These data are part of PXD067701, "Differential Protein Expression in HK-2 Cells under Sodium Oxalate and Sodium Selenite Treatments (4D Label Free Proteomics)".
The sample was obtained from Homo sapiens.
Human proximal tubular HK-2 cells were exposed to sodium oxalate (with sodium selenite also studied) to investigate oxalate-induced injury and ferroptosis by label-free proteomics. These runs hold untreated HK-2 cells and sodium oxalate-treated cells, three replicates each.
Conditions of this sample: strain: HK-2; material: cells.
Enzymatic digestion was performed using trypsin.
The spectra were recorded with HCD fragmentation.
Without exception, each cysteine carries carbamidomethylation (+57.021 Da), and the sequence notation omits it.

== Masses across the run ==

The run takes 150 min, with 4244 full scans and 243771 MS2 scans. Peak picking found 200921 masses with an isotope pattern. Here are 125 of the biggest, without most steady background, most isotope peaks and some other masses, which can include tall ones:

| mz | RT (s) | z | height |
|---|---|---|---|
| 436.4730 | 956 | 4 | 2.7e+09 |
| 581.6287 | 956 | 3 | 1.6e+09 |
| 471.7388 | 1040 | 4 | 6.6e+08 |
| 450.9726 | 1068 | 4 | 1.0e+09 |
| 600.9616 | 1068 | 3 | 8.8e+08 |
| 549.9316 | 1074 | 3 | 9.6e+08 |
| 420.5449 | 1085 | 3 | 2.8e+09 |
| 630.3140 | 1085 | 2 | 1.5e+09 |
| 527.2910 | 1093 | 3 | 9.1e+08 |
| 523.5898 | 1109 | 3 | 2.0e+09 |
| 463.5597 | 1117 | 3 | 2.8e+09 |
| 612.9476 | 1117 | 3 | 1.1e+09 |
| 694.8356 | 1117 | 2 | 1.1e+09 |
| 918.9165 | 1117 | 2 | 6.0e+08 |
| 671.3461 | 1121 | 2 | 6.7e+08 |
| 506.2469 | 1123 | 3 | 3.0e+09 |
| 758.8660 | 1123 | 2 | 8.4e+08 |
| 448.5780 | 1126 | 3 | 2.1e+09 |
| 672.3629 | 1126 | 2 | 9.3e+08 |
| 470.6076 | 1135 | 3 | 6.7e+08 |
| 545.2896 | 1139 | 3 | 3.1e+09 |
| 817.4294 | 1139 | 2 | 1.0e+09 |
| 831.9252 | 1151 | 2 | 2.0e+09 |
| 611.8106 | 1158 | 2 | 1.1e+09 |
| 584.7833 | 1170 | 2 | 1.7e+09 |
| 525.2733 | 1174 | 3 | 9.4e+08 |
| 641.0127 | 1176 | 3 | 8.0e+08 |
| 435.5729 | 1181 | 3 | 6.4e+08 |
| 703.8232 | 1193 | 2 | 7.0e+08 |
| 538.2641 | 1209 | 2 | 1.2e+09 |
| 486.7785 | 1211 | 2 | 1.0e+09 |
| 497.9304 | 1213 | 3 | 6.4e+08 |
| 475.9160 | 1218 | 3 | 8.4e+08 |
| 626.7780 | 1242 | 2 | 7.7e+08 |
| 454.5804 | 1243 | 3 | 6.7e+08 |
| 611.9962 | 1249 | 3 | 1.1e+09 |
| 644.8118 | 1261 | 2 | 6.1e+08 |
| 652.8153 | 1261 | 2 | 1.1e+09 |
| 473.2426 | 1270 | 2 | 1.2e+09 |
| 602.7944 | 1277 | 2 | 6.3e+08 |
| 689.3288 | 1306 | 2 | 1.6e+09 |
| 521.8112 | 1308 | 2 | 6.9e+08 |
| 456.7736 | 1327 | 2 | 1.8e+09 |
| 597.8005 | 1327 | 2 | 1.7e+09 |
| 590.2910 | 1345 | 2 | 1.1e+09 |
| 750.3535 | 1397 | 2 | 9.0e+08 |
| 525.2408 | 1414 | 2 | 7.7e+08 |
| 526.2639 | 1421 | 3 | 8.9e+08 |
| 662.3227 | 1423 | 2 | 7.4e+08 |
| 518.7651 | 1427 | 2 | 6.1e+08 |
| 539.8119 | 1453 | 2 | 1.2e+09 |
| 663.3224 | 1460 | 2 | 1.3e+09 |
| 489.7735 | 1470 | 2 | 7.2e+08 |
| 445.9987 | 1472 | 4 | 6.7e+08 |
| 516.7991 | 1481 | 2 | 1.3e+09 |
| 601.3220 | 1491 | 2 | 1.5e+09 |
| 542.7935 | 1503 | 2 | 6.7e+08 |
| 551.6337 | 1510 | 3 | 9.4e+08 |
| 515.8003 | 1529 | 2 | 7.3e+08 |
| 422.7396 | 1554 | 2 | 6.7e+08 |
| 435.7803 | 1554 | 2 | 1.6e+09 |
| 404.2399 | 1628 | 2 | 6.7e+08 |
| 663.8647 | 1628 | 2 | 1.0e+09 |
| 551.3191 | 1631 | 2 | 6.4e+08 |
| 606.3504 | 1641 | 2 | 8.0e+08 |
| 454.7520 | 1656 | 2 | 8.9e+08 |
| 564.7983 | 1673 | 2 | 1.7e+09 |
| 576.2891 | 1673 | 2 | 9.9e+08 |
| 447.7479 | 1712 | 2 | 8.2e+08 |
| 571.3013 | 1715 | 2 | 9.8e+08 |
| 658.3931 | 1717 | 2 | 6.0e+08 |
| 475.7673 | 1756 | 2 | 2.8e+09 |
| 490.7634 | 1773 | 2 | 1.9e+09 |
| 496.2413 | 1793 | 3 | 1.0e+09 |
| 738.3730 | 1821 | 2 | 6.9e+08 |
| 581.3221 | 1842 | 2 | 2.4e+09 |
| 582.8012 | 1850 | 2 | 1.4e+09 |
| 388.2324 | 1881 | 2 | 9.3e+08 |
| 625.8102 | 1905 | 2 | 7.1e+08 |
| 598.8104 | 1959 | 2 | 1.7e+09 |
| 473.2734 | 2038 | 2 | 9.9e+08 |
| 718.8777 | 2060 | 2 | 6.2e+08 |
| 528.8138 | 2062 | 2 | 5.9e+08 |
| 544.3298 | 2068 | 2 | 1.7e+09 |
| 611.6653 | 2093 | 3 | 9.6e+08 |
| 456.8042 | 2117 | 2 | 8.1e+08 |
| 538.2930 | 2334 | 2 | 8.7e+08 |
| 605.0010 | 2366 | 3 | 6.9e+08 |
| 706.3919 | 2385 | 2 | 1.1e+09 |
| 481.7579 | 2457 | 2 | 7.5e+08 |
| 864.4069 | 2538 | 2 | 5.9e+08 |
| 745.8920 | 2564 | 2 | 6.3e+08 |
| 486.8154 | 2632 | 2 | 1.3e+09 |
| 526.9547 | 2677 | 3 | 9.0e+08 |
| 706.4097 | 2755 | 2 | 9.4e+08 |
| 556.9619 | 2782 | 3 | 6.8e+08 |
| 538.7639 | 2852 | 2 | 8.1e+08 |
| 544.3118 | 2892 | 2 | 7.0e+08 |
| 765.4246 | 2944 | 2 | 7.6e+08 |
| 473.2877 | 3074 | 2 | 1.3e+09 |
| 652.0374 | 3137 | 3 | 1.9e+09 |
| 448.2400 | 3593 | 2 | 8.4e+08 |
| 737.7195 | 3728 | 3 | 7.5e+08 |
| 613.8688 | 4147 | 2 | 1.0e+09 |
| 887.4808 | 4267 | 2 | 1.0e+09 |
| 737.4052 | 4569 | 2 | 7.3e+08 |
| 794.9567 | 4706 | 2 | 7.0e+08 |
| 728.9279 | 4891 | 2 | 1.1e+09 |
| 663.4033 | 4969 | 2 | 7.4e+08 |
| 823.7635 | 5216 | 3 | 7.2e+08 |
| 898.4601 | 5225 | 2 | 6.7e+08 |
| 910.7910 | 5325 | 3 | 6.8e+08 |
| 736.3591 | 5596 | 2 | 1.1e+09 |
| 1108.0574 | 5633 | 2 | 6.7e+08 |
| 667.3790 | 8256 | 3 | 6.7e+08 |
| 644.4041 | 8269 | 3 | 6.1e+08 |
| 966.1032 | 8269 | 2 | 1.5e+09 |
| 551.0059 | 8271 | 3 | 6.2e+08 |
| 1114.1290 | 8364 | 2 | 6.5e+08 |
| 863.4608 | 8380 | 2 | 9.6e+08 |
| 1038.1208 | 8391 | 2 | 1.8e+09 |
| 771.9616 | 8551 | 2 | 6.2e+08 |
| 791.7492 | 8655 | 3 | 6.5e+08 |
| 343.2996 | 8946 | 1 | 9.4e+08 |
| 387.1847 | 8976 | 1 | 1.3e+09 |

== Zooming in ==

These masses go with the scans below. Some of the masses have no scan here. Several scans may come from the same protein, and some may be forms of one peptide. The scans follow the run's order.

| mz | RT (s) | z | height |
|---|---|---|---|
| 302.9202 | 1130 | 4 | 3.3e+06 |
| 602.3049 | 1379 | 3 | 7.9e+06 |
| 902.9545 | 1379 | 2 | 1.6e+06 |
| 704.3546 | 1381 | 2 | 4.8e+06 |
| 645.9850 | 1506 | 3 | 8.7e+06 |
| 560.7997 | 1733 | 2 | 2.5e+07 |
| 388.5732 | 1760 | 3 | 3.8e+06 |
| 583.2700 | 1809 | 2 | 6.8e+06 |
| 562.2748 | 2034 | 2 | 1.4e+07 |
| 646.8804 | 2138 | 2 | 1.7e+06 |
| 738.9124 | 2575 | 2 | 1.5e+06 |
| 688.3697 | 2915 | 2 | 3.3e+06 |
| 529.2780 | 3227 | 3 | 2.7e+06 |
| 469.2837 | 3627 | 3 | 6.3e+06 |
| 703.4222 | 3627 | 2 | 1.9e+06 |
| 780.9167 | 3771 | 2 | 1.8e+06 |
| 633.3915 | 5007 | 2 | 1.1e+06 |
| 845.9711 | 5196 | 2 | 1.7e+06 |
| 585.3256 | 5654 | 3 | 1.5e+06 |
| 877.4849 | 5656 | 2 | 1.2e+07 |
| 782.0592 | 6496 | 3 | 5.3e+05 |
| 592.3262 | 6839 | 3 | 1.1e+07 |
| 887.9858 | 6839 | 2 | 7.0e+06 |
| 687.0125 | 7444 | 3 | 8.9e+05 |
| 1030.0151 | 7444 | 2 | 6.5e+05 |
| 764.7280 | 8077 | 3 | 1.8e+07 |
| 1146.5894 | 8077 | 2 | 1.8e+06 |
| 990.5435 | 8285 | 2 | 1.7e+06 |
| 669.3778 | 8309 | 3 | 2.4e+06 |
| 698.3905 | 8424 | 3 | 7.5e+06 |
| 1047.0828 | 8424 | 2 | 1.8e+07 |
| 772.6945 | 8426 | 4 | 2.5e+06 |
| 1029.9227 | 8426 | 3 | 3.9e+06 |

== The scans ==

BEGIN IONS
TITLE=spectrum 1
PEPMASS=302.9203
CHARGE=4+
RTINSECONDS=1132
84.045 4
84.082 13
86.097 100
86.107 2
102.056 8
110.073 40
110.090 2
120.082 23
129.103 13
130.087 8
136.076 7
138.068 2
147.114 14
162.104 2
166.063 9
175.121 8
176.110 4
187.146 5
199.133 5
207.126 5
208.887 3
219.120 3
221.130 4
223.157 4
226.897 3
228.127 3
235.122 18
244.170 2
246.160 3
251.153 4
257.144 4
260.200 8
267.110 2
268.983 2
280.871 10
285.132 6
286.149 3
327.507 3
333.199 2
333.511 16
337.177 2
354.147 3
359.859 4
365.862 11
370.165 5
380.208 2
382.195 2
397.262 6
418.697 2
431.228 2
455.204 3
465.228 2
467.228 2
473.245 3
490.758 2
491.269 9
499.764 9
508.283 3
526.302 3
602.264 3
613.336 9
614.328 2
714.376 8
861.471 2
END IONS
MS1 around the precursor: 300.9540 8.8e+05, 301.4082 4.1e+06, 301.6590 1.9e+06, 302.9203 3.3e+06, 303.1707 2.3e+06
Hits:
1) LPHFTSEHIK [0.99]
Explained peaks:
imm(L/I)	86.097
imm(H)	110.073
imm(F)	120.082
internal PH	235.122
y8+++	333.511
y1+	147.114
y1-H2O+	129.103
imm(K-NH3)	84.082
y9+++	365.862
y8++	499.764
y5+	613.336
y2+	260.200
y1-NH3+	130.087
imm(E)	102.056
y6+	714.376
y3+	397.262
y3++	199.133
internal PH-CO	207.126
internal HI-CO	223.157
internal HI	251.153
imm(E-H2O)	84.045
internal SEH	354.147
y4-H2O+	508.283
y4+	526.302
y7+	861.471
internal SEHI	467.228
internal EH	267.110
y7++	431.228
y8-H2O++	490.758

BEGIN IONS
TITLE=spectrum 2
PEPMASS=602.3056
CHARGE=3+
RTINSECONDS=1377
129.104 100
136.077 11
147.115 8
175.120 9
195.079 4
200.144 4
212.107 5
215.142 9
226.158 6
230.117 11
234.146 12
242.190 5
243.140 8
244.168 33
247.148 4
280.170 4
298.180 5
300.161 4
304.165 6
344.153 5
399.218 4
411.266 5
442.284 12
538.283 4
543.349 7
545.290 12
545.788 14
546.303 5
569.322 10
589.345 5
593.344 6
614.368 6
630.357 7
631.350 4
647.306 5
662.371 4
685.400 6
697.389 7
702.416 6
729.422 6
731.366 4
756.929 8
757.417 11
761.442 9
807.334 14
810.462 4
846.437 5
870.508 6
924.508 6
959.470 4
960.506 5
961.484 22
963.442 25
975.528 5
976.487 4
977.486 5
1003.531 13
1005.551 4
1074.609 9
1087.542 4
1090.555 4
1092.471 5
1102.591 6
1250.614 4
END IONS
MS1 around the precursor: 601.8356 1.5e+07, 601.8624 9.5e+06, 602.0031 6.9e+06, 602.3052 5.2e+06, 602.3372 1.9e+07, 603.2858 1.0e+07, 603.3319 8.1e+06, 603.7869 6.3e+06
Hits:
1) TQNPNYYNLQGISHR [0.85]
2) other [0.15]
Explained peaks:
b2+	230.117
imm(Y)	136.077
y5+	569.322
y1+	175.120
y6+	697.389
y8+	924.508
b2-H2O+	212.107
b3+	344.153
y12++	731.366
y10+	1250.614
y3+	399.218
y7+	810.462

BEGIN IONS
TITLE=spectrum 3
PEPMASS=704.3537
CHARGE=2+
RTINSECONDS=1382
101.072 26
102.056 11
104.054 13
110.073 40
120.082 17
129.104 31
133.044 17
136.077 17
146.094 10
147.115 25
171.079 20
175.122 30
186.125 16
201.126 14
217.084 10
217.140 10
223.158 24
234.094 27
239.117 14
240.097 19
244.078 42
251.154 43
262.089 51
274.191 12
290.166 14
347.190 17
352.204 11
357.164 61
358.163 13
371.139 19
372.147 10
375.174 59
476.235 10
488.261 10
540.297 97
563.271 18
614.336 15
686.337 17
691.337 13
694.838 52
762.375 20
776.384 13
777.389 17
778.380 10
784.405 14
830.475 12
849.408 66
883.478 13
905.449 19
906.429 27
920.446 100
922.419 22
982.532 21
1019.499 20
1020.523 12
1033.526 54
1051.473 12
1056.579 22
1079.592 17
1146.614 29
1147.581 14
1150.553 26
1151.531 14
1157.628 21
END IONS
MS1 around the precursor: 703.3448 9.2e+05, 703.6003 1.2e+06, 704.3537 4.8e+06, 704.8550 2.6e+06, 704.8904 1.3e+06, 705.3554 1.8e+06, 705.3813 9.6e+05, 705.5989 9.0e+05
Hits:
1) CTLLASAQSEAEK [0.99]
Explained peaks:
y9+	920.446
y8+	849.408
b3-H2O+	357.164
b3+	375.174
y10+	1033.526
b2+	262.089
b2-H2O+	244.078
y1-H2O+	129.104
y11+	1146.614
a2+	234.094
imm(Q)	101.072
y1+	147.115
y7+	762.375
y5+	563.271
a1+	133.044
y3+	347.190
y6+	691.337
imm(E)	102.056
y4+	476.235
b4+	488.261

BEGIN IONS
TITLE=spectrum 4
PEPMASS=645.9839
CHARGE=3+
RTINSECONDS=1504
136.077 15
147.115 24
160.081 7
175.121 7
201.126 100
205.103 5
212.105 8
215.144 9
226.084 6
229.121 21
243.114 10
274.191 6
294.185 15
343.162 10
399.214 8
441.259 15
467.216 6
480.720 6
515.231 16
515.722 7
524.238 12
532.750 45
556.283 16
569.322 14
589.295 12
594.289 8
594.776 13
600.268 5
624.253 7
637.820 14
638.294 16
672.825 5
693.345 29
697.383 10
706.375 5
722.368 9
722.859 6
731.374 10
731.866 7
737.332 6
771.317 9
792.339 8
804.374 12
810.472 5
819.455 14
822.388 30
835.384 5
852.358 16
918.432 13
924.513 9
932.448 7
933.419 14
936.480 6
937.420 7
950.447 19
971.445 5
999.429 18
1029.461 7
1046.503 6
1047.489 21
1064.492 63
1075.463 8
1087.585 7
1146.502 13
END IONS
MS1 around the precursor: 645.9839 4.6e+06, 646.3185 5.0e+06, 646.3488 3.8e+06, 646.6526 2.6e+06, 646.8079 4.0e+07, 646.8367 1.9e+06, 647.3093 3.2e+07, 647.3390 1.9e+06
Compared with scan 2, this peptide measures about 131.03 Da heavier. Recurring here: that scan's y1+, y3+, y5+, y6+, y7+, y8+ and y12++.
Hits:
1) MTQNPNYYNLQGISHR [0.90]
Explained peaks:
imm(Y)	136.077
y5+	569.322
y12++	731.374
y6+	697.383
y12-H2O++	722.368
y8+	924.513
y3+	399.214
y1+	175.121
y9+	1087.585
y12-NH3++	722.859
y7+	810.472
a2+	205.103

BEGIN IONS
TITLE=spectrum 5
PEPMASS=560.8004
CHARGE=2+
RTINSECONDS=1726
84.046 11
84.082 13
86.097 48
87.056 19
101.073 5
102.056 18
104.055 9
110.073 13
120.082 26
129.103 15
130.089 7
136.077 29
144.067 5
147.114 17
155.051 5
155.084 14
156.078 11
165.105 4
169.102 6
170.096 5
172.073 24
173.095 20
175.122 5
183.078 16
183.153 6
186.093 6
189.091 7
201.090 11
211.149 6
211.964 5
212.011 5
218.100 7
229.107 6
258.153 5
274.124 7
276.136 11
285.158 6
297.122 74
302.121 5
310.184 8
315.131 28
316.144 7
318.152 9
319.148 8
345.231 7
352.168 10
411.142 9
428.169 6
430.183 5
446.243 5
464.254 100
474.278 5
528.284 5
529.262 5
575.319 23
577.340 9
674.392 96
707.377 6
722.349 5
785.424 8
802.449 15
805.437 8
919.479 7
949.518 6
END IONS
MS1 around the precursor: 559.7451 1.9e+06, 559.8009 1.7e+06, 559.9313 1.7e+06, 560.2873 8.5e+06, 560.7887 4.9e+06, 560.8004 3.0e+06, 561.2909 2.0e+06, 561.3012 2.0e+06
Hits:
1) GNFQVTELGR [0.99]
Explained peaks:
y6+	674.392
imm(L/I)	86.097
imm(F)	120.082
b2+	172.073
y5+	575.319
imm(N)	87.056
imm(E)	102.056
y7+	802.449
imm(E-H2O)	84.046
y7-NH3+	785.424
y3+	345.231
y8+	949.518
y1+	175.122
imm(Q)	101.073

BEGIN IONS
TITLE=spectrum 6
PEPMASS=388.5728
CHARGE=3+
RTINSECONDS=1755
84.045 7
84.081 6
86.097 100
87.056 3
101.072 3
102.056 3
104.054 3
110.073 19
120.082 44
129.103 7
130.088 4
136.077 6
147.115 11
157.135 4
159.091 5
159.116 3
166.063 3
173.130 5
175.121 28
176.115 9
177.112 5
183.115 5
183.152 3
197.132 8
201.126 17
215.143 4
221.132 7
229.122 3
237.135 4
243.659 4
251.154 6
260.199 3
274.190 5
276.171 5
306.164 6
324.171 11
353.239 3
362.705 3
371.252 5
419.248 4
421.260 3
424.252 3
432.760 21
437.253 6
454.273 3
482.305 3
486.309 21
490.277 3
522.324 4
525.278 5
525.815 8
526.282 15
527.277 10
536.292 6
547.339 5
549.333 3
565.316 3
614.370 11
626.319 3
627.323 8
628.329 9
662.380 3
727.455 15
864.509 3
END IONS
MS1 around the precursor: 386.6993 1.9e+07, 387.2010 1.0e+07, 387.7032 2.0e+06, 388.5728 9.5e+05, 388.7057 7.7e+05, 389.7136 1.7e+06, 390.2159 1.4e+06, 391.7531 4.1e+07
Hits:
1) LSVHLQPITR [0.99]
Explained peaks:
imm(L/I)	86.097
y1+	175.121
y7++	432.760
y4+	486.309
imm(H)	110.073
b2+	201.126
y6+	727.455
internal SVH	324.171
y5+	614.370
y9++	525.815
internal IT-H2O	197.132
imm(Q-NH3)	84.045
internal HL	251.154
b4+	437.253
a2+	173.130
y2+	276.171
b2-H2O+	183.115
internal VH	237.135
b4-H2O+	419.248
internal IT	215.143
y4++	243.659
imm(Q)	101.072
y7+	864.509
y7-NH3++	424.252

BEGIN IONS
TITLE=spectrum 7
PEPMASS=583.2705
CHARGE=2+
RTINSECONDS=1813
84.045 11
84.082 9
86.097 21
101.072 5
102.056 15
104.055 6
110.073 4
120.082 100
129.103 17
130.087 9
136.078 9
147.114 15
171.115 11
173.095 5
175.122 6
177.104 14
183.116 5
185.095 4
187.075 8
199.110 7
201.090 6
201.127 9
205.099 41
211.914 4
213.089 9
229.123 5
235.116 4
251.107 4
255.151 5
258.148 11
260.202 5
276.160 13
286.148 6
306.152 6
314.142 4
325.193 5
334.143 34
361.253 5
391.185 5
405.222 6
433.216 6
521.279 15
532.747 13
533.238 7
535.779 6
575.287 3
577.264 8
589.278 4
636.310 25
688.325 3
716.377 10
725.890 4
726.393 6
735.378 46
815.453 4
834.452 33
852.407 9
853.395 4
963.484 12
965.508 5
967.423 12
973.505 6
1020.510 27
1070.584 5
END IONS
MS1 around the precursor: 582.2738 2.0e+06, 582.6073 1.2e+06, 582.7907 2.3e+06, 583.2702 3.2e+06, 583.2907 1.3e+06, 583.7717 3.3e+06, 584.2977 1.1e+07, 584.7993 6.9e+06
Hits:
1) TPDFQWDEK [0.99]
Explained peaks:
imm(F)	120.082
y1-H2O+	129.103
imm(E)	102.056
y1+	147.114
y2+	276.160
y8++	532.747
y7+	967.423
a2+	171.115
imm(E-H2O)	84.045
y2-H2O+	258.148
y6+	852.407
y1-NH3+	130.087
imm(K-NH3)	84.082
y4+	577.264
b2+	199.110
a3+	286.148
y3+	391.185
imm(Q)	101.072
b3+	314.142
b5+	589.278

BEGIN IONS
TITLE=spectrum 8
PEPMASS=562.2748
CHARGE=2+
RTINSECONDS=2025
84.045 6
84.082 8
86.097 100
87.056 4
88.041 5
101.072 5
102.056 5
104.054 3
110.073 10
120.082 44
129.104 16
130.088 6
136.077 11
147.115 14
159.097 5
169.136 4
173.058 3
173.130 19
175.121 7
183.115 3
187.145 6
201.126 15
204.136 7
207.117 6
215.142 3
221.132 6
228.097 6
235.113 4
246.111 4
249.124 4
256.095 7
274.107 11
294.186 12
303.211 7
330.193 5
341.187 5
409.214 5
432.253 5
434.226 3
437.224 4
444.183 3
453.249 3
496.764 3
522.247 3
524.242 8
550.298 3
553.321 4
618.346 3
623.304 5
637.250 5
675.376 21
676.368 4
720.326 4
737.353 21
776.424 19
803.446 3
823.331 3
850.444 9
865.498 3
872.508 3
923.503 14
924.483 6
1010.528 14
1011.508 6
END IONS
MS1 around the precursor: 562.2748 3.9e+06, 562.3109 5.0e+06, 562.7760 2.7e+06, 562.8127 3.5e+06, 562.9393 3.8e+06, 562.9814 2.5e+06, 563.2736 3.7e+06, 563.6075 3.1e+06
Hits:
1) DGTINVDDFK [0.99]
Explained peaks:
imm(L/I)	86.097
imm(F)	120.082
y6+	737.353
y1-H2O+	129.104
y1+	147.115
y2+	294.186
b3+	274.107
y7+	850.444
imm(K-NH3)	84.082
y4+	524.242
b3-H2O+	256.095
internal TI-CO	187.145
y1-NH3+	130.088
y5+	623.304
a1+	88.041
y3+	409.214
y6-NH3+	720.326
a3+	246.111
imm(N)	87.056
b2+	173.058
internal TI	215.142

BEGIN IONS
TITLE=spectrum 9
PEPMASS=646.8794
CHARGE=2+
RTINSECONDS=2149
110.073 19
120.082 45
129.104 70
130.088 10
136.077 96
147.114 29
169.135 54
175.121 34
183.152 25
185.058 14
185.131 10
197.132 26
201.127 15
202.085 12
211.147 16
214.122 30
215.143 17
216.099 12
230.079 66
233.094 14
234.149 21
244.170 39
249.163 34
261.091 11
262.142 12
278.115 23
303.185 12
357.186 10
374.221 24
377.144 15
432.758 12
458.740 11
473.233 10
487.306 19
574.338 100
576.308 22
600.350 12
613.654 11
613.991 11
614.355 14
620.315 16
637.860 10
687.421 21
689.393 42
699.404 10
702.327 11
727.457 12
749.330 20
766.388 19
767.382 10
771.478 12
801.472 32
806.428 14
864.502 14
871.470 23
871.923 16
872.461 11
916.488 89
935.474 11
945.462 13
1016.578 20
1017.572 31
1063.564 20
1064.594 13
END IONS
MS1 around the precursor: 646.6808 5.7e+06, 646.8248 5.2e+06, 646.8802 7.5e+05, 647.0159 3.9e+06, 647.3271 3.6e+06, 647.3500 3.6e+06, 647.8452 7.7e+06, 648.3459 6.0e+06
Hits:
1) ELSVHLQPITR [0.50]
2) other [0.50]
Explained peaks:
y1+	175.121
b9+	1017.572
imm(H)	110.073
a2+	215.143
y7+	864.502
y5+	614.355
y7++	432.758
y6+	727.457
precursor-H2O++	637.860

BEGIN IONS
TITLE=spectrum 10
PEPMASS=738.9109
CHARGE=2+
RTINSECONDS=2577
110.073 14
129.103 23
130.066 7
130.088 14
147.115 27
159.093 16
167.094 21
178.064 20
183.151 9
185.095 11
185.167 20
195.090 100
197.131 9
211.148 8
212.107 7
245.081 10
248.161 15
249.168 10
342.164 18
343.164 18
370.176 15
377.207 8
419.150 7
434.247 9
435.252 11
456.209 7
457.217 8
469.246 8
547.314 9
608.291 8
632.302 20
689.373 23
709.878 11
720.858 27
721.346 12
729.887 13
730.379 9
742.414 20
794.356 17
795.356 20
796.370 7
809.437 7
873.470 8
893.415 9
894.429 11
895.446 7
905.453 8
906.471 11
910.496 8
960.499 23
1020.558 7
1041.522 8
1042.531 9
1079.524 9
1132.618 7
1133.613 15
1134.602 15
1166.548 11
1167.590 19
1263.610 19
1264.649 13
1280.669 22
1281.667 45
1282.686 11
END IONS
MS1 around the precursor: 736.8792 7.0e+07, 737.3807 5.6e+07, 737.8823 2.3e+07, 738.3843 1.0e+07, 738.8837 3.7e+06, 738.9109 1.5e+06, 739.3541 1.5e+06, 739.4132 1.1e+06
Hits:
1) VPLEQTYVGITEK [0.99]
Explained peaks:
y1+	147.115
y1-H2O+	129.103
y12++	689.373
y11+	1280.669
y10+	1167.590
y1-NH3+	130.088
y5+	547.314
b2+	197.131
y8+	910.496
y3+	377.207
y9-H2O+	1020.558
y7+	809.437

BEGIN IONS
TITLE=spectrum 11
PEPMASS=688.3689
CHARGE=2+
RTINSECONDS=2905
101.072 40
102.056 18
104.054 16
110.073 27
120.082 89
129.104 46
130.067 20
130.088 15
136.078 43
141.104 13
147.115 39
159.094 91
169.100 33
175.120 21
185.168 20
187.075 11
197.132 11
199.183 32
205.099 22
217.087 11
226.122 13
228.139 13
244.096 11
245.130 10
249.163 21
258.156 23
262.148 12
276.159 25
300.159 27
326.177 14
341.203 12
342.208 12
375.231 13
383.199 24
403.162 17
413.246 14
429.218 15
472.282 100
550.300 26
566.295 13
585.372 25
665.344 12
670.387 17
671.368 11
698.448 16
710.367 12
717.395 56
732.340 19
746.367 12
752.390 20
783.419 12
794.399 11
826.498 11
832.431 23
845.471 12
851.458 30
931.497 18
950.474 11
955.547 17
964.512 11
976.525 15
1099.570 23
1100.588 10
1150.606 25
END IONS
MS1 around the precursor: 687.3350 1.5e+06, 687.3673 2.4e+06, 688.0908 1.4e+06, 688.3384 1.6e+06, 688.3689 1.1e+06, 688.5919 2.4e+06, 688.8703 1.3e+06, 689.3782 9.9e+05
Hits:
1) FGSEEQLLPVEK [0.99]
Explained peaks:
y4+	472.282
imm(F)	120.082
y1-H2O+	129.104
imm(Q)	101.072
y1+	147.115
y2+	276.159
y5+	585.372
b2+	205.099
imm(E)	102.056
y8+	955.547
b4-H2O+	403.162
y6+	698.448
y1-NH3+	130.088
internal PVE	326.177
y3+	375.231
y7+	826.498
b10+	1100.588

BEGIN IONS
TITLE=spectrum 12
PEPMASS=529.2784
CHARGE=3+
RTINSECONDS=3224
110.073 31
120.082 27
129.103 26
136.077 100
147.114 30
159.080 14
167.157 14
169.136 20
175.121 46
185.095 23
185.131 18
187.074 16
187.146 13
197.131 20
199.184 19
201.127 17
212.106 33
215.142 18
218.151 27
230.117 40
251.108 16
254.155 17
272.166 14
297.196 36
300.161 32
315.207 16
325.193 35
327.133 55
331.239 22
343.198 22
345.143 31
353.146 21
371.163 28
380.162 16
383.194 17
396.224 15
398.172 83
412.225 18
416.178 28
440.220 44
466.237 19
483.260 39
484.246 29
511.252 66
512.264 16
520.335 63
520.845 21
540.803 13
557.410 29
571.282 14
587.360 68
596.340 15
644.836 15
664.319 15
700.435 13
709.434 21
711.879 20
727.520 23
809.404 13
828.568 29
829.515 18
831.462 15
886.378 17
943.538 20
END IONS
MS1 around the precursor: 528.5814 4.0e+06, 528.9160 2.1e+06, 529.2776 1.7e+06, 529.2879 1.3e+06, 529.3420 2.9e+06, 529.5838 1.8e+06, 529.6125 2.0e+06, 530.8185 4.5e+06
Hits:
1) YDLNHNEIGELIR [0.85]
2) other [0.15]
Explained peaks:
imm(Y)	136.077
y5+	587.360
y1+	175.121
imm(H)	110.073
y8+	943.538
y12++	711.879
b7+	886.378
a2+	251.108
y6+	700.435
y9++	540.803

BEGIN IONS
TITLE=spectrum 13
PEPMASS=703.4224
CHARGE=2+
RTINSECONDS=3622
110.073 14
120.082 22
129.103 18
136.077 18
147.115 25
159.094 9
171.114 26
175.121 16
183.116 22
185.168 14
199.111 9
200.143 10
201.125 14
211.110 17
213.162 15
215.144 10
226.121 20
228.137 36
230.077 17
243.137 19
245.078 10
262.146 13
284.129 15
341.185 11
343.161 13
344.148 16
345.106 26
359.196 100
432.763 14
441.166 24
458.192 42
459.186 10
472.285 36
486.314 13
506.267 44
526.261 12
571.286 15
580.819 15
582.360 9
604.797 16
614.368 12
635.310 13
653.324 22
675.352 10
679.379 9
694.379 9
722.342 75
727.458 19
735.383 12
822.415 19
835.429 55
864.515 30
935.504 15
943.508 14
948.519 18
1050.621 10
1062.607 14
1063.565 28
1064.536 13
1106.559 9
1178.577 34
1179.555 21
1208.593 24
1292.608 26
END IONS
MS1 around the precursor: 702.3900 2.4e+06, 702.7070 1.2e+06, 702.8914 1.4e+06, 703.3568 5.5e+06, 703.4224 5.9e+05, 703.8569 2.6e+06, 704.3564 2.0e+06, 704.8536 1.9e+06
Against scan 6, the neutral mass is about 242.13 Da heavier. The peaks in common include that scan's y1+, y4+, y5+, y6+, y7+ and y7++. Moved by the same mass: that scan's b4+ to 679.379 (b6+ here).
Hits:
1) LELSVHLQPITR [0.90]
Explained peaks:
y7+	864.515
y6+	727.458
b2+	243.137
y1+	175.121
imm(H)	110.073
y7++	432.763
y4+	486.314
y5+	614.368
y9+	1050.621
a2+	215.144
y10++	582.360
b6+	679.379

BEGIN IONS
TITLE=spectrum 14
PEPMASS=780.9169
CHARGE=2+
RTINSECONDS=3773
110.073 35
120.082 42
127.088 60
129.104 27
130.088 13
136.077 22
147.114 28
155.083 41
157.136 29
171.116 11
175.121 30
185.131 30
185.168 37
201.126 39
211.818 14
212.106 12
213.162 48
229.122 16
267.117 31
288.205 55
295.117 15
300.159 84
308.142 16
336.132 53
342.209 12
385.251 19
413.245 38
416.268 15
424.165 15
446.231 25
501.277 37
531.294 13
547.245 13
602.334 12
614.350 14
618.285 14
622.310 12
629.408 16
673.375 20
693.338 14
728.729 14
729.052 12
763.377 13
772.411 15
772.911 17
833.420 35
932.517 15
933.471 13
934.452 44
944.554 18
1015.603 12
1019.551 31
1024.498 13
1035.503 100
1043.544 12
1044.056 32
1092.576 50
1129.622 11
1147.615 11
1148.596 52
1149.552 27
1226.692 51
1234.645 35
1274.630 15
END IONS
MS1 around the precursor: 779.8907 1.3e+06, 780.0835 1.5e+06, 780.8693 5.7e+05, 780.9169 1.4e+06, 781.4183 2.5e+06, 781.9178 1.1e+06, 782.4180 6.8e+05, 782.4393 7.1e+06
Hits:
1) AIDILTTCAADIQR [0.99]
Explained peaks:
y9+	1035.503
b3+	300.159
y10+	1148.596
y8+	934.452
b4+	413.245
y1+	175.121
b2+	185.131
a2+	157.136
y6+	673.375
a4+	385.251
y3+	416.268
y4+	531.294
internal IDI	342.209
y5+	602.334

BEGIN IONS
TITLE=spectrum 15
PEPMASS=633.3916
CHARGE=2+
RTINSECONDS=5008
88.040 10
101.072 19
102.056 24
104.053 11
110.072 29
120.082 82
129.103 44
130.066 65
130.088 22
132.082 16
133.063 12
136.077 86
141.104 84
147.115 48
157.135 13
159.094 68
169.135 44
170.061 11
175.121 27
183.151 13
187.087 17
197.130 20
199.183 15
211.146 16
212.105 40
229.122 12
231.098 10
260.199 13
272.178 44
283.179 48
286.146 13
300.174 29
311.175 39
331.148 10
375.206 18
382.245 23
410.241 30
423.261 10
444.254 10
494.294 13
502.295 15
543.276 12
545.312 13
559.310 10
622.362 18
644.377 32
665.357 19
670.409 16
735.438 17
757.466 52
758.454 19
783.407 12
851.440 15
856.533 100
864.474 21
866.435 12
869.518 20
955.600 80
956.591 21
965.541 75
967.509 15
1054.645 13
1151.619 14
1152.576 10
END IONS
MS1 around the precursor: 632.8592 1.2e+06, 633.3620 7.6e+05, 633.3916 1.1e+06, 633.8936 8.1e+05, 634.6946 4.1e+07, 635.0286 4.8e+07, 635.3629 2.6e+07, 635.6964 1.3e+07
Hits:
1) GGPVVVLVQLER [0.99]
Explained peaks:
y7+	856.533
y8+	955.600
y6+	757.466
a4+	283.179
b3+	212.105
b4+	311.175
y5+	644.377
b5+	410.241
y1+	175.121
imm(E)	102.056
imm(Q)	101.072
y4+	545.312

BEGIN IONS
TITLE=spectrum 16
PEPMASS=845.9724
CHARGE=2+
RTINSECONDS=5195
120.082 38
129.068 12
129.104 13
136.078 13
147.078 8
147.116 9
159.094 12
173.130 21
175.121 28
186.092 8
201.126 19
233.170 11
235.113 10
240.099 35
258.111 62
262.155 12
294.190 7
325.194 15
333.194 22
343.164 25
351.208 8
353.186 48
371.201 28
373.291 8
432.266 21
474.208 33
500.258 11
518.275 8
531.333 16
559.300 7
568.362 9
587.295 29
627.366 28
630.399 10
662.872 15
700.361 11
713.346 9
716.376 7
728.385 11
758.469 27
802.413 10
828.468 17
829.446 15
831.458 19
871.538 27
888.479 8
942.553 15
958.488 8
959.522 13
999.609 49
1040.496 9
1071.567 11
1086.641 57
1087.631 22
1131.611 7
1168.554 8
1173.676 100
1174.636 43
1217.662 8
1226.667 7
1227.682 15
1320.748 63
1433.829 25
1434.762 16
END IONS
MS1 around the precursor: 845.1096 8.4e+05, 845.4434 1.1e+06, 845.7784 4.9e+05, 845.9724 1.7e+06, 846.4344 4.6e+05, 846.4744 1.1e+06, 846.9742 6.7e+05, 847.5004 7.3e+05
Hits:
1) EQLFSSGAIQVVVASR [0.99]
Explained peaks:
y12+	1173.676
y13+	1320.748
b2+	258.111
y11+	1086.641
y10+	999.609
b3-H2O+	353.186
imm(F)	120.082
b2-H2O+	240.099
b5-H2O+	587.295
y1+	175.121
b3+	371.201
y8+	871.538
y7+	758.469
y14+	1433.829
y3+	333.194
y4+	432.266
y5+	531.333
internal GA	129.068
y2+	262.155
b4-H2O+	500.258
internal FS	235.113
y6+	630.399
b4+	518.275

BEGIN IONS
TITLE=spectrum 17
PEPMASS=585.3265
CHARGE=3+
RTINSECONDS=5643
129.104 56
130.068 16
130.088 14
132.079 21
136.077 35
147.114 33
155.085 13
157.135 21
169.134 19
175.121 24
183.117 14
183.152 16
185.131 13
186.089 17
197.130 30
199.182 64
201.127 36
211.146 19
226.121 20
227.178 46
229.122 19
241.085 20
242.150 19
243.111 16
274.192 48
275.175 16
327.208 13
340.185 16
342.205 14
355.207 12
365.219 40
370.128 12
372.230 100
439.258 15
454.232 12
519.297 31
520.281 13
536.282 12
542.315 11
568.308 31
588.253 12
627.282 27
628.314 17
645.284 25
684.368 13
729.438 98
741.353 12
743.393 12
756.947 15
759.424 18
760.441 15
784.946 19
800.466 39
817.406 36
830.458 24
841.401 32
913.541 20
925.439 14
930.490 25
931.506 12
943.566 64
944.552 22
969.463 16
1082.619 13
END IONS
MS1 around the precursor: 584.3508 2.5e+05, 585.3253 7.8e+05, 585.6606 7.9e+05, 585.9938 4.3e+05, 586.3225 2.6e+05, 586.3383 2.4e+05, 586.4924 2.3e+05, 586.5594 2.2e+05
Hits:
1) EEEVTGPVIAPLFPQK [0.99]
Explained peaks:
y3+	372.230
y6+	729.438
y1-H2O+	129.104
y6++	365.219
y7+	800.466
y1+	147.114
b8+	841.401
y4+	519.297
b6+	645.284
b2-H2O+	241.085
y8+	913.541
y2+	275.175
y1-NH3+	130.088
y3-NH3+	355.207
b5+	588.253
b3-H2O+	370.128

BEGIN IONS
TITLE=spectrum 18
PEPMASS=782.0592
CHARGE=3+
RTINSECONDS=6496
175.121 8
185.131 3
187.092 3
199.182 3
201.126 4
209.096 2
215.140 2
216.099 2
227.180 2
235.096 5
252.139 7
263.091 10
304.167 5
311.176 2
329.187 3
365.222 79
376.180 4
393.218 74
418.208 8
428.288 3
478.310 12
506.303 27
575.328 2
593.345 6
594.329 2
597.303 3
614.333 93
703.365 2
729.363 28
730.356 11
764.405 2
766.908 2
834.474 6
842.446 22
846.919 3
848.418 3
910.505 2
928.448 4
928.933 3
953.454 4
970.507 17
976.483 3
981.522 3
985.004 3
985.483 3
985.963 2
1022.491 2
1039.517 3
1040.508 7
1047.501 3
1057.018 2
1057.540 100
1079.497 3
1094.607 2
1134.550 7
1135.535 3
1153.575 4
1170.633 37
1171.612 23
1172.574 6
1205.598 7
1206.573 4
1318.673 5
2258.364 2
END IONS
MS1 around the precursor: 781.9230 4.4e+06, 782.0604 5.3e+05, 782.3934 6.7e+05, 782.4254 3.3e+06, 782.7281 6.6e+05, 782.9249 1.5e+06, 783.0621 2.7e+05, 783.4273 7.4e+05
Hits:
1) MMILYCTLLASAQSEAEKER [0.99]
Explained peaks:
y5-H2O+	614.333
b2+	263.091
y1+	175.121
y10+	1134.550
y11+	1205.598
y2+	304.167
y12+	1318.673
a2+	235.096
y16++	928.448
b3+	376.180
y7+	848.418
y8+	976.483
internal AEK	329.187
y15++	846.919
y17++	985.004
y9+	1047.501
internal AEK-H2O	311.176
y14++	766.908

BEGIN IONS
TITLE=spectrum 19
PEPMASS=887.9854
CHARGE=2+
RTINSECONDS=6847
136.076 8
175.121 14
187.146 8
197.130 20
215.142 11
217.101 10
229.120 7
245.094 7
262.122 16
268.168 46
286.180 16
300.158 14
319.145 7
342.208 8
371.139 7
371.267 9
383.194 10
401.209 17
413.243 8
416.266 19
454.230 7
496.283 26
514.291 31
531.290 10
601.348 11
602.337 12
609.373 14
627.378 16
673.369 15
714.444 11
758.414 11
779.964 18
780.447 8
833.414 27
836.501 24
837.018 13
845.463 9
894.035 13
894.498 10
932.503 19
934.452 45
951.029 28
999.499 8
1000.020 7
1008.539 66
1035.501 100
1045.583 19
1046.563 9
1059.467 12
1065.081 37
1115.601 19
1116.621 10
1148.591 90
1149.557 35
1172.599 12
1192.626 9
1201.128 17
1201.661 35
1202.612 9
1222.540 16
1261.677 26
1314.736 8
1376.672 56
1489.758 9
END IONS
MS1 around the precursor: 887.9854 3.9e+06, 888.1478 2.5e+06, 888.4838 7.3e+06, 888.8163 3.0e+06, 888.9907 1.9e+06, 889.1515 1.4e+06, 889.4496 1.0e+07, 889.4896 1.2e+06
Compared with scan 14, the neutral mass is about 214.14 Da heavier. The peaks in common include that scan's y1+, y3+, y4+, y5+, y6+, y8+, y9+ and y10+. Shifted by that mass: scan 14's b3+ to 514.291 (b5+ here), b4+ to 627.378 (b6+ here).
Hits:
1) LTAIDILTTCAADIQR [0.99]
Explained peaks:
y9+	1035.501
y10+	1148.591
y12+	1376.672
b3-H2O+	268.168
y8+	934.452
b5+	514.291
y7+	833.414
y11+	1261.677
b5-H2O+	496.283
b2-H2O+	197.130
y3+	416.266
internal TAID	401.209
b3+	286.180
b6+	627.378
y6+	673.369
internal AID	300.158
b6-H2O+	609.373
y1+	175.121
y5+	602.337
b2+	215.142
y4+	531.290
y13+	1489.758
internal IDI	342.208
internal AIDI	413.243
a2+	187.146
internal ID	229.120

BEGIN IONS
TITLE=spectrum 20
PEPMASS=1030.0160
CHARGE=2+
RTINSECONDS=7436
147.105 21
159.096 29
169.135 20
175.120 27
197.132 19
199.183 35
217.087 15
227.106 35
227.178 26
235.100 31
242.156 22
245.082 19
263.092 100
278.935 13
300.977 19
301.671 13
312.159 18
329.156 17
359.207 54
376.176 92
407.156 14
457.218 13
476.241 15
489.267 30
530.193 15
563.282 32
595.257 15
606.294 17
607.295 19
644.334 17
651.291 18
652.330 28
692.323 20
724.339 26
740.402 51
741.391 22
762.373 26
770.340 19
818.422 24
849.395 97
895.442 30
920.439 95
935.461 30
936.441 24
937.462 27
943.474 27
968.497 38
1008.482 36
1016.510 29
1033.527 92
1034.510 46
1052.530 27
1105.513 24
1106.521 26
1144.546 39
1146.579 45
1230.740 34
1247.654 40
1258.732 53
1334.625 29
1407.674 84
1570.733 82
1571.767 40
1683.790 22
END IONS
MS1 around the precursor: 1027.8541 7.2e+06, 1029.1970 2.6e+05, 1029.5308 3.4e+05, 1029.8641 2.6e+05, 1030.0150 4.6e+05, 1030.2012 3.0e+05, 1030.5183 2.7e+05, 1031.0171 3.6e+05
Relative to scan 18, the neutral mass is about 285.14 Da lighter. The peaks in common include scan 18's b2+ and b3+. Shifted by that mass: that scan's y7+ to 563.282 (y5+ here), y9+ to 762.373 (y7+ here), y10+ to 849.395 (y8+ here), y11+ to 920.439 (y9+ here), y12+ to 1033.527 (y10+ here).
Hits:
1) MMILYCTLLASAQSEAEK [0.99]
Explained peaks:
b2+	263.092
y8+	849.395
y9+	920.439
y10+	1033.527
b3+	376.176
y13+	1407.674
y14+	1570.733
y11+	1146.579
y12+	1247.654
b8-H2O+	1008.482
internal IL-CO	199.183
y5+	563.282
b4+	489.267
y10-NH3+	1016.510
b5+	652.330
y7+	762.373
internal IL	227.178
b2-H2O+	245.082
y4+	476.241

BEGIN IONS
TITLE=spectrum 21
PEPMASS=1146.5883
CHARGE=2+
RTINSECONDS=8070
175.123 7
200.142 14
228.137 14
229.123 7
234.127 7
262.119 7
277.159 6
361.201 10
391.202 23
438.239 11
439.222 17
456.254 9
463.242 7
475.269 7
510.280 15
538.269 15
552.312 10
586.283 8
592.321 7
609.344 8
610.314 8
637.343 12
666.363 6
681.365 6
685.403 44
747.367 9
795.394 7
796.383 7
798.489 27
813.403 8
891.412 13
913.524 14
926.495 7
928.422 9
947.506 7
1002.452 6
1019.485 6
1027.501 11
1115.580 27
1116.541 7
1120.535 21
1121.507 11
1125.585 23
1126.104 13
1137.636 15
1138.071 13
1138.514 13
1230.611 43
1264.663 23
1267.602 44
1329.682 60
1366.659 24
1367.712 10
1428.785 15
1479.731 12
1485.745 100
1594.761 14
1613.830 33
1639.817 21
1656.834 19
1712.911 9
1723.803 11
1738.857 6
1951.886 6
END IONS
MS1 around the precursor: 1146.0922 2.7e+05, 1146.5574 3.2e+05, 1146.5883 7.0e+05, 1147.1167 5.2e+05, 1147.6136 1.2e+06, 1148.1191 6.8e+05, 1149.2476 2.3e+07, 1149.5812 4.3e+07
Hits:
1) QVLDLEDLVFTQGSHFMANK [0.99]
Explained peaks:
y11+	1267.602
y12+	1366.659
y10+	1120.535
b4-NH3+	439.222
y14+	1594.761
b2+	228.137
a2+	200.142
precursor-NH3++	1138.071
y8+	891.412
y13+	1479.731
y15+	1723.803
b4-H2O+	438.239
b5-NH3+	552.312
b4+	456.254
y6+	747.367
b7+	813.403
y5+	610.314
b7-H2O+	795.394
b8+	926.495
y4+	463.242
b7-NH3+	796.383
y9+	1019.485
y17+	1951.886
y9-NH3+	1002.452

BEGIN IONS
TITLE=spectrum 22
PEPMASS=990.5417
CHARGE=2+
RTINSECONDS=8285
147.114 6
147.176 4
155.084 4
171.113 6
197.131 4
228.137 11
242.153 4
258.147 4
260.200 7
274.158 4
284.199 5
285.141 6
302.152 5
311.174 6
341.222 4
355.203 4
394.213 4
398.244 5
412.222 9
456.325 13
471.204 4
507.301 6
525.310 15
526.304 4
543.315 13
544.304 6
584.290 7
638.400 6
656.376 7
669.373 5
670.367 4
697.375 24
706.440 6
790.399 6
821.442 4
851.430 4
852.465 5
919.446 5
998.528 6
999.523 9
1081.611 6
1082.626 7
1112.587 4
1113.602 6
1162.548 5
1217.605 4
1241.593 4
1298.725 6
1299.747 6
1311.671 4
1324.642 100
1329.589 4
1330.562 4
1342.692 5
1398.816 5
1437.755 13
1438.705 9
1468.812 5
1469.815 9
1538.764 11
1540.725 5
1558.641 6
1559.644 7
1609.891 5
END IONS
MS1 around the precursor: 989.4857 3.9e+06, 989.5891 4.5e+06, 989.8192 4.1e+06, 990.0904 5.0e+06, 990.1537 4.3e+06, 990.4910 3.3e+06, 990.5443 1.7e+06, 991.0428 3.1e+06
Hits:
1) IGLSATLPNYEDVATFLR [0.80]
2) other [0.20]
Explained peaks:
y11+	1324.642
b6-H2O+	525.310
b6+	543.315
y12+	1437.755
y13+	1538.764
b7-H2O+	638.400
b2+	171.113
b3+	284.199
internal GLS	258.147
y7+	821.442

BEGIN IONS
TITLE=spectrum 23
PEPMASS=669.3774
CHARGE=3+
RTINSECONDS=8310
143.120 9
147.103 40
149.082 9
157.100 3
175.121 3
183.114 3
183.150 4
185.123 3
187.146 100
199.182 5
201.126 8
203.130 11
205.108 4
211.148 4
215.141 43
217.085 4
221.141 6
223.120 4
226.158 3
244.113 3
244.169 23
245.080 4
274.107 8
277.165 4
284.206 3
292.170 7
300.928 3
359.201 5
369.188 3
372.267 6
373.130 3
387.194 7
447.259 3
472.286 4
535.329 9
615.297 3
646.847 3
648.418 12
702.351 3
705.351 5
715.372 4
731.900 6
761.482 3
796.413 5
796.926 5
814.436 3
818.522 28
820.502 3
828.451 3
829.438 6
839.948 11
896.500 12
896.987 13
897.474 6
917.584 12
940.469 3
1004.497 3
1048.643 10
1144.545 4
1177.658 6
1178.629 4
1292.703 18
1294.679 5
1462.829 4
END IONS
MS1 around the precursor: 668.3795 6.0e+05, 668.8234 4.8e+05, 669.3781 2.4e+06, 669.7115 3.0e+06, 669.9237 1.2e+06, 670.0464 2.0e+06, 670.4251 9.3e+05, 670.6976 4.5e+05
Hits:
1) TLLSEGIDEMVGIIYKPK [0.99]
Explained peaks:
a2+	187.146
b2+	215.141
y7+	818.522
y2+	244.169
y11+	1292.703
y16++	896.500
y5+	648.418
y8+	917.584
y15++	839.948
y9+	1048.643
y4+	535.329
internal LS	201.126
internal SEG	274.107
internal LSEG	387.194
internal YK	292.170
y13++	731.900
y10+	1177.658
y3+	372.267
b8+	829.438
y14++	796.413
y13+	1462.829
internal DE	245.080
internal SE	217.085
y6+	761.482
internal LS-H2O	183.114
y11++	646.847
internal VG	157.100
y2-H2O+	226.158
b9-H2O+	940.469

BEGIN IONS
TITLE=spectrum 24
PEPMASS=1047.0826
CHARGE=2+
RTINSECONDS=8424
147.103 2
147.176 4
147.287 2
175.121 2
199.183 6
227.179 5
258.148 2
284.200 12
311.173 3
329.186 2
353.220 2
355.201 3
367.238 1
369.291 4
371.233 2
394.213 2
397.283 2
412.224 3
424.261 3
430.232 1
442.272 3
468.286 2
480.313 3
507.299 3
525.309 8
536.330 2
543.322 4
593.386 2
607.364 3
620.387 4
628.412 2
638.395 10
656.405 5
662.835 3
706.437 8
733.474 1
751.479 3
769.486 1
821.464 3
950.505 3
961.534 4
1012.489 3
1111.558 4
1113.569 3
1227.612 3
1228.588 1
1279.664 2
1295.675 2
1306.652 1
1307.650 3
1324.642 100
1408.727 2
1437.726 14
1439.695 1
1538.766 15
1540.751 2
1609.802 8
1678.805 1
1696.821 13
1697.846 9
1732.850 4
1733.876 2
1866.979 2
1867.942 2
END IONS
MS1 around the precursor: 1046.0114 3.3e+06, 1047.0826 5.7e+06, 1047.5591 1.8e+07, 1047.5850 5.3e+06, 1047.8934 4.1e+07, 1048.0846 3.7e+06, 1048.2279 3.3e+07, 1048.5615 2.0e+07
Hits:
1) LIGLSATLPNYEDVATFLR [0.99]
Explained peaks:
y11+	1324.642
y13+	1538.766
y12+	1437.726
b3+	284.200
b7-H2O+	638.395
y14+	1609.802
y6+	706.437
a2+	199.183
b7+	656.405
b2+	227.179
a4+	369.291
b8-H2O+	751.479
y10+	1227.612
y7+	821.464
y9+	1113.569
y8+	950.505
y5+	607.364
y11-NH3+	1307.650
y11++	662.835
y17+	1866.979
b4+	397.283
y1+	175.121
internal GLSA	329.186
y4+	536.330
internal IGLS	371.233
a7+	628.412
internal GLS	258.148
y11-H2O+	1306.652
b8+	769.486
Likely also present: SVHPYEVAEVIALPVEQGNFPYLQWVR (3+, m/z 1047.56): y7+ 961.534, b9+ 1012.489, b10+ 1111.558, y10+ 1279.664, b12+ 1295.675

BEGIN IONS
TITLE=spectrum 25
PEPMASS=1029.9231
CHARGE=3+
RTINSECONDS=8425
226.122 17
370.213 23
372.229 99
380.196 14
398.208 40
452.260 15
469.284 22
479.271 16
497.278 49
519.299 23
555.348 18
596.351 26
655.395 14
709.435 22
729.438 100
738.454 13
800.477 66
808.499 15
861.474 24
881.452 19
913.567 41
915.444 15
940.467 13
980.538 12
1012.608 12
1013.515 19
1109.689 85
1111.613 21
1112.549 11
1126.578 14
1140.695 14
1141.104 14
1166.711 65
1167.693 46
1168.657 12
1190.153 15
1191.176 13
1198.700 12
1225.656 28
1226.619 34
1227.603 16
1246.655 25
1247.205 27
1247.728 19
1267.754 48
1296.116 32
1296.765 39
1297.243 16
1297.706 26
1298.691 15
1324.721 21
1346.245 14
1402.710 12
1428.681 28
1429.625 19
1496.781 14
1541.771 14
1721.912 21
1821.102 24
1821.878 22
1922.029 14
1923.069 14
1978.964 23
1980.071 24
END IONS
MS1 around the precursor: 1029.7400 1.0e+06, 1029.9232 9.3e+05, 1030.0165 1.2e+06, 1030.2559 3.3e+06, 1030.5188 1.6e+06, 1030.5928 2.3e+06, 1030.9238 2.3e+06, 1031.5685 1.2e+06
Relative to scan 17, this peptide measures about 1333.79 Da heavier. The peaks in common include scan 17's y3+, y4+, y6+ and y7+. Moved by the same mass: that scan's b5+ to 1922.029 (b18+ here).
Hits:
1) SGGPVVVLVQLEREEEVTGPVIAPLFPQK [0.99]
Explained peaks:
y6+	729.438
y3+	372.229
y10+	1109.689
y7+	800.477
y11+	1166.711
b6+	497.278
y12+	1267.754
y8+	913.567
b5+	398.208
b7+	596.351
b16++	861.474
y4+	519.299
a5+	370.213
a6+	469.284
b8+	709.435
b16+	1721.912
y10++	555.348
internal PQ	226.122
b6-H2O+	479.271
b9+	808.499
y21++	1190.153
b5-H2O+	380.196
b18+	1922.029

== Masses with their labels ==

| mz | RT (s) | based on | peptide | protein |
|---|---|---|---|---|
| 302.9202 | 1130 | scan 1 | LPHFTSEHIK | SNRNP200 |
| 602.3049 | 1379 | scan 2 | TQNPNYYNLQGISHR | SNRNP200 |
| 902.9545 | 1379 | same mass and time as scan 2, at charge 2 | TQNPNYYNLQGISHR | SNRNP200 |
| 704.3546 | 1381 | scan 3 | CTLLASAQSEAEK | SNRNP200 |
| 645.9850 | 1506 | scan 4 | MTQNPNYYNLQGISHR | SNRNP200 |
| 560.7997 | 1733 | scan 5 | GNFQVTELGR | SNRNP200 |
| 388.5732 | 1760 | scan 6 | LSVHLQPITR | SNRNP200 |
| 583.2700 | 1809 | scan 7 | TPDFQWDEK | SNRNP200 |
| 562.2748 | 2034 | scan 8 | DGTINVDDFK | SNRNP200 |
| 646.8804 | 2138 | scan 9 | ELSVHLQPITR (only a guess) | SNRNP200, if the peptide is right |
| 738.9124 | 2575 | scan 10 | VPLEQTYVGITEK | SNRNP200 |
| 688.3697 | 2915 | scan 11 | FGSEEQLLPVEK | SNRNP200 |
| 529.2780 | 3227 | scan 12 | YDLNHNEIGELIR | SNRNP200 |
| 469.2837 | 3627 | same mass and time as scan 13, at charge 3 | LELSVHLQPITR | SNRNP200 |
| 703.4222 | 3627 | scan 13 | LELSVHLQPITR | SNRNP200 |
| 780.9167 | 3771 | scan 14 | AIDILTTCAADIQR | SNRNP200 |
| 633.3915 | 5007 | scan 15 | GGPVVVLVQLER | SNRNP200 |
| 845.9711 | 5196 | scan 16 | EQLFSSGAIQVVVASR | SNRNP200 |
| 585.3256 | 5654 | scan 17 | EEEVTGPVIAPLFPQK | SNRNP200 |
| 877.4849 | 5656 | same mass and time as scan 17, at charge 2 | EEEVTGPVIAPLFPQK | SNRNP200 |
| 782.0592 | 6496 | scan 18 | MMILYCTLLASAQSEAEKER | SNRNP200 |
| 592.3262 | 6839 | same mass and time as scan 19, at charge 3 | LTAIDILTTCAADIQR | SNRNP200 |
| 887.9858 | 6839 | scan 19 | LTAIDILTTCAADIQR | SNRNP200 |
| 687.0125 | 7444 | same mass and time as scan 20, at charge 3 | MMILYCTLLASAQSEAEK | SNRNP200 |
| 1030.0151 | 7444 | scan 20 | MMILYCTLLASAQSEAEK | SNRNP200 |
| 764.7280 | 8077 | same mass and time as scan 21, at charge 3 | QVLDLEDLVFTQGSHFMANK | SNRNP200 |
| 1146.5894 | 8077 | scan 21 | QVLDLEDLVFTQGSHFMANK | SNRNP200 |
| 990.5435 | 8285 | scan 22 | IGLSATLPNYEDVATFLR (uncertain) | SNRNP200, if the peptide is right |
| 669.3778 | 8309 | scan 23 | TLLSEGIDEMVGIIYKPK | SNRNP200 |
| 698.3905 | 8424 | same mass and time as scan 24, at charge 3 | LIGLSATLPNYEDVATFLR | SNRNP200 |
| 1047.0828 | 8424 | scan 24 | LIGLSATLPNYEDVATFLR | SNRNP200 |
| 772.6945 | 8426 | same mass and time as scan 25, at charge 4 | SGGPVVVLVQLEREEEVTGPVIAPLFPQK | SNRNP200 |
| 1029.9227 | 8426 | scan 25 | SGGPVVVLVQLEREEEVTGPVIAPLFPQK | SNRNP200 |

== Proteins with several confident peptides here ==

- Scans 1, 2, 3, 4, 5, 6, 7, 8, 10, 11, 12, 13, 14, 15, 16, 17, 18, 19, 20, 21, 23, 24 and 25: 23 peptides of U5 small nuclear ribonucleoprotein 200 kDa helicase (SNRNP200, O75643). These scans cover residues 88-105, 326-345, 407-426, 455-466, 528-537, 648-666, 683-695, 977-986, 1154-1166, 1184-1195, 1205-1213, 1571-1586, 1633-1648, 1764-1779, 1963-1972 and 2031-2059 of its 2136 residues. Scans 9 and 22 may belong here too.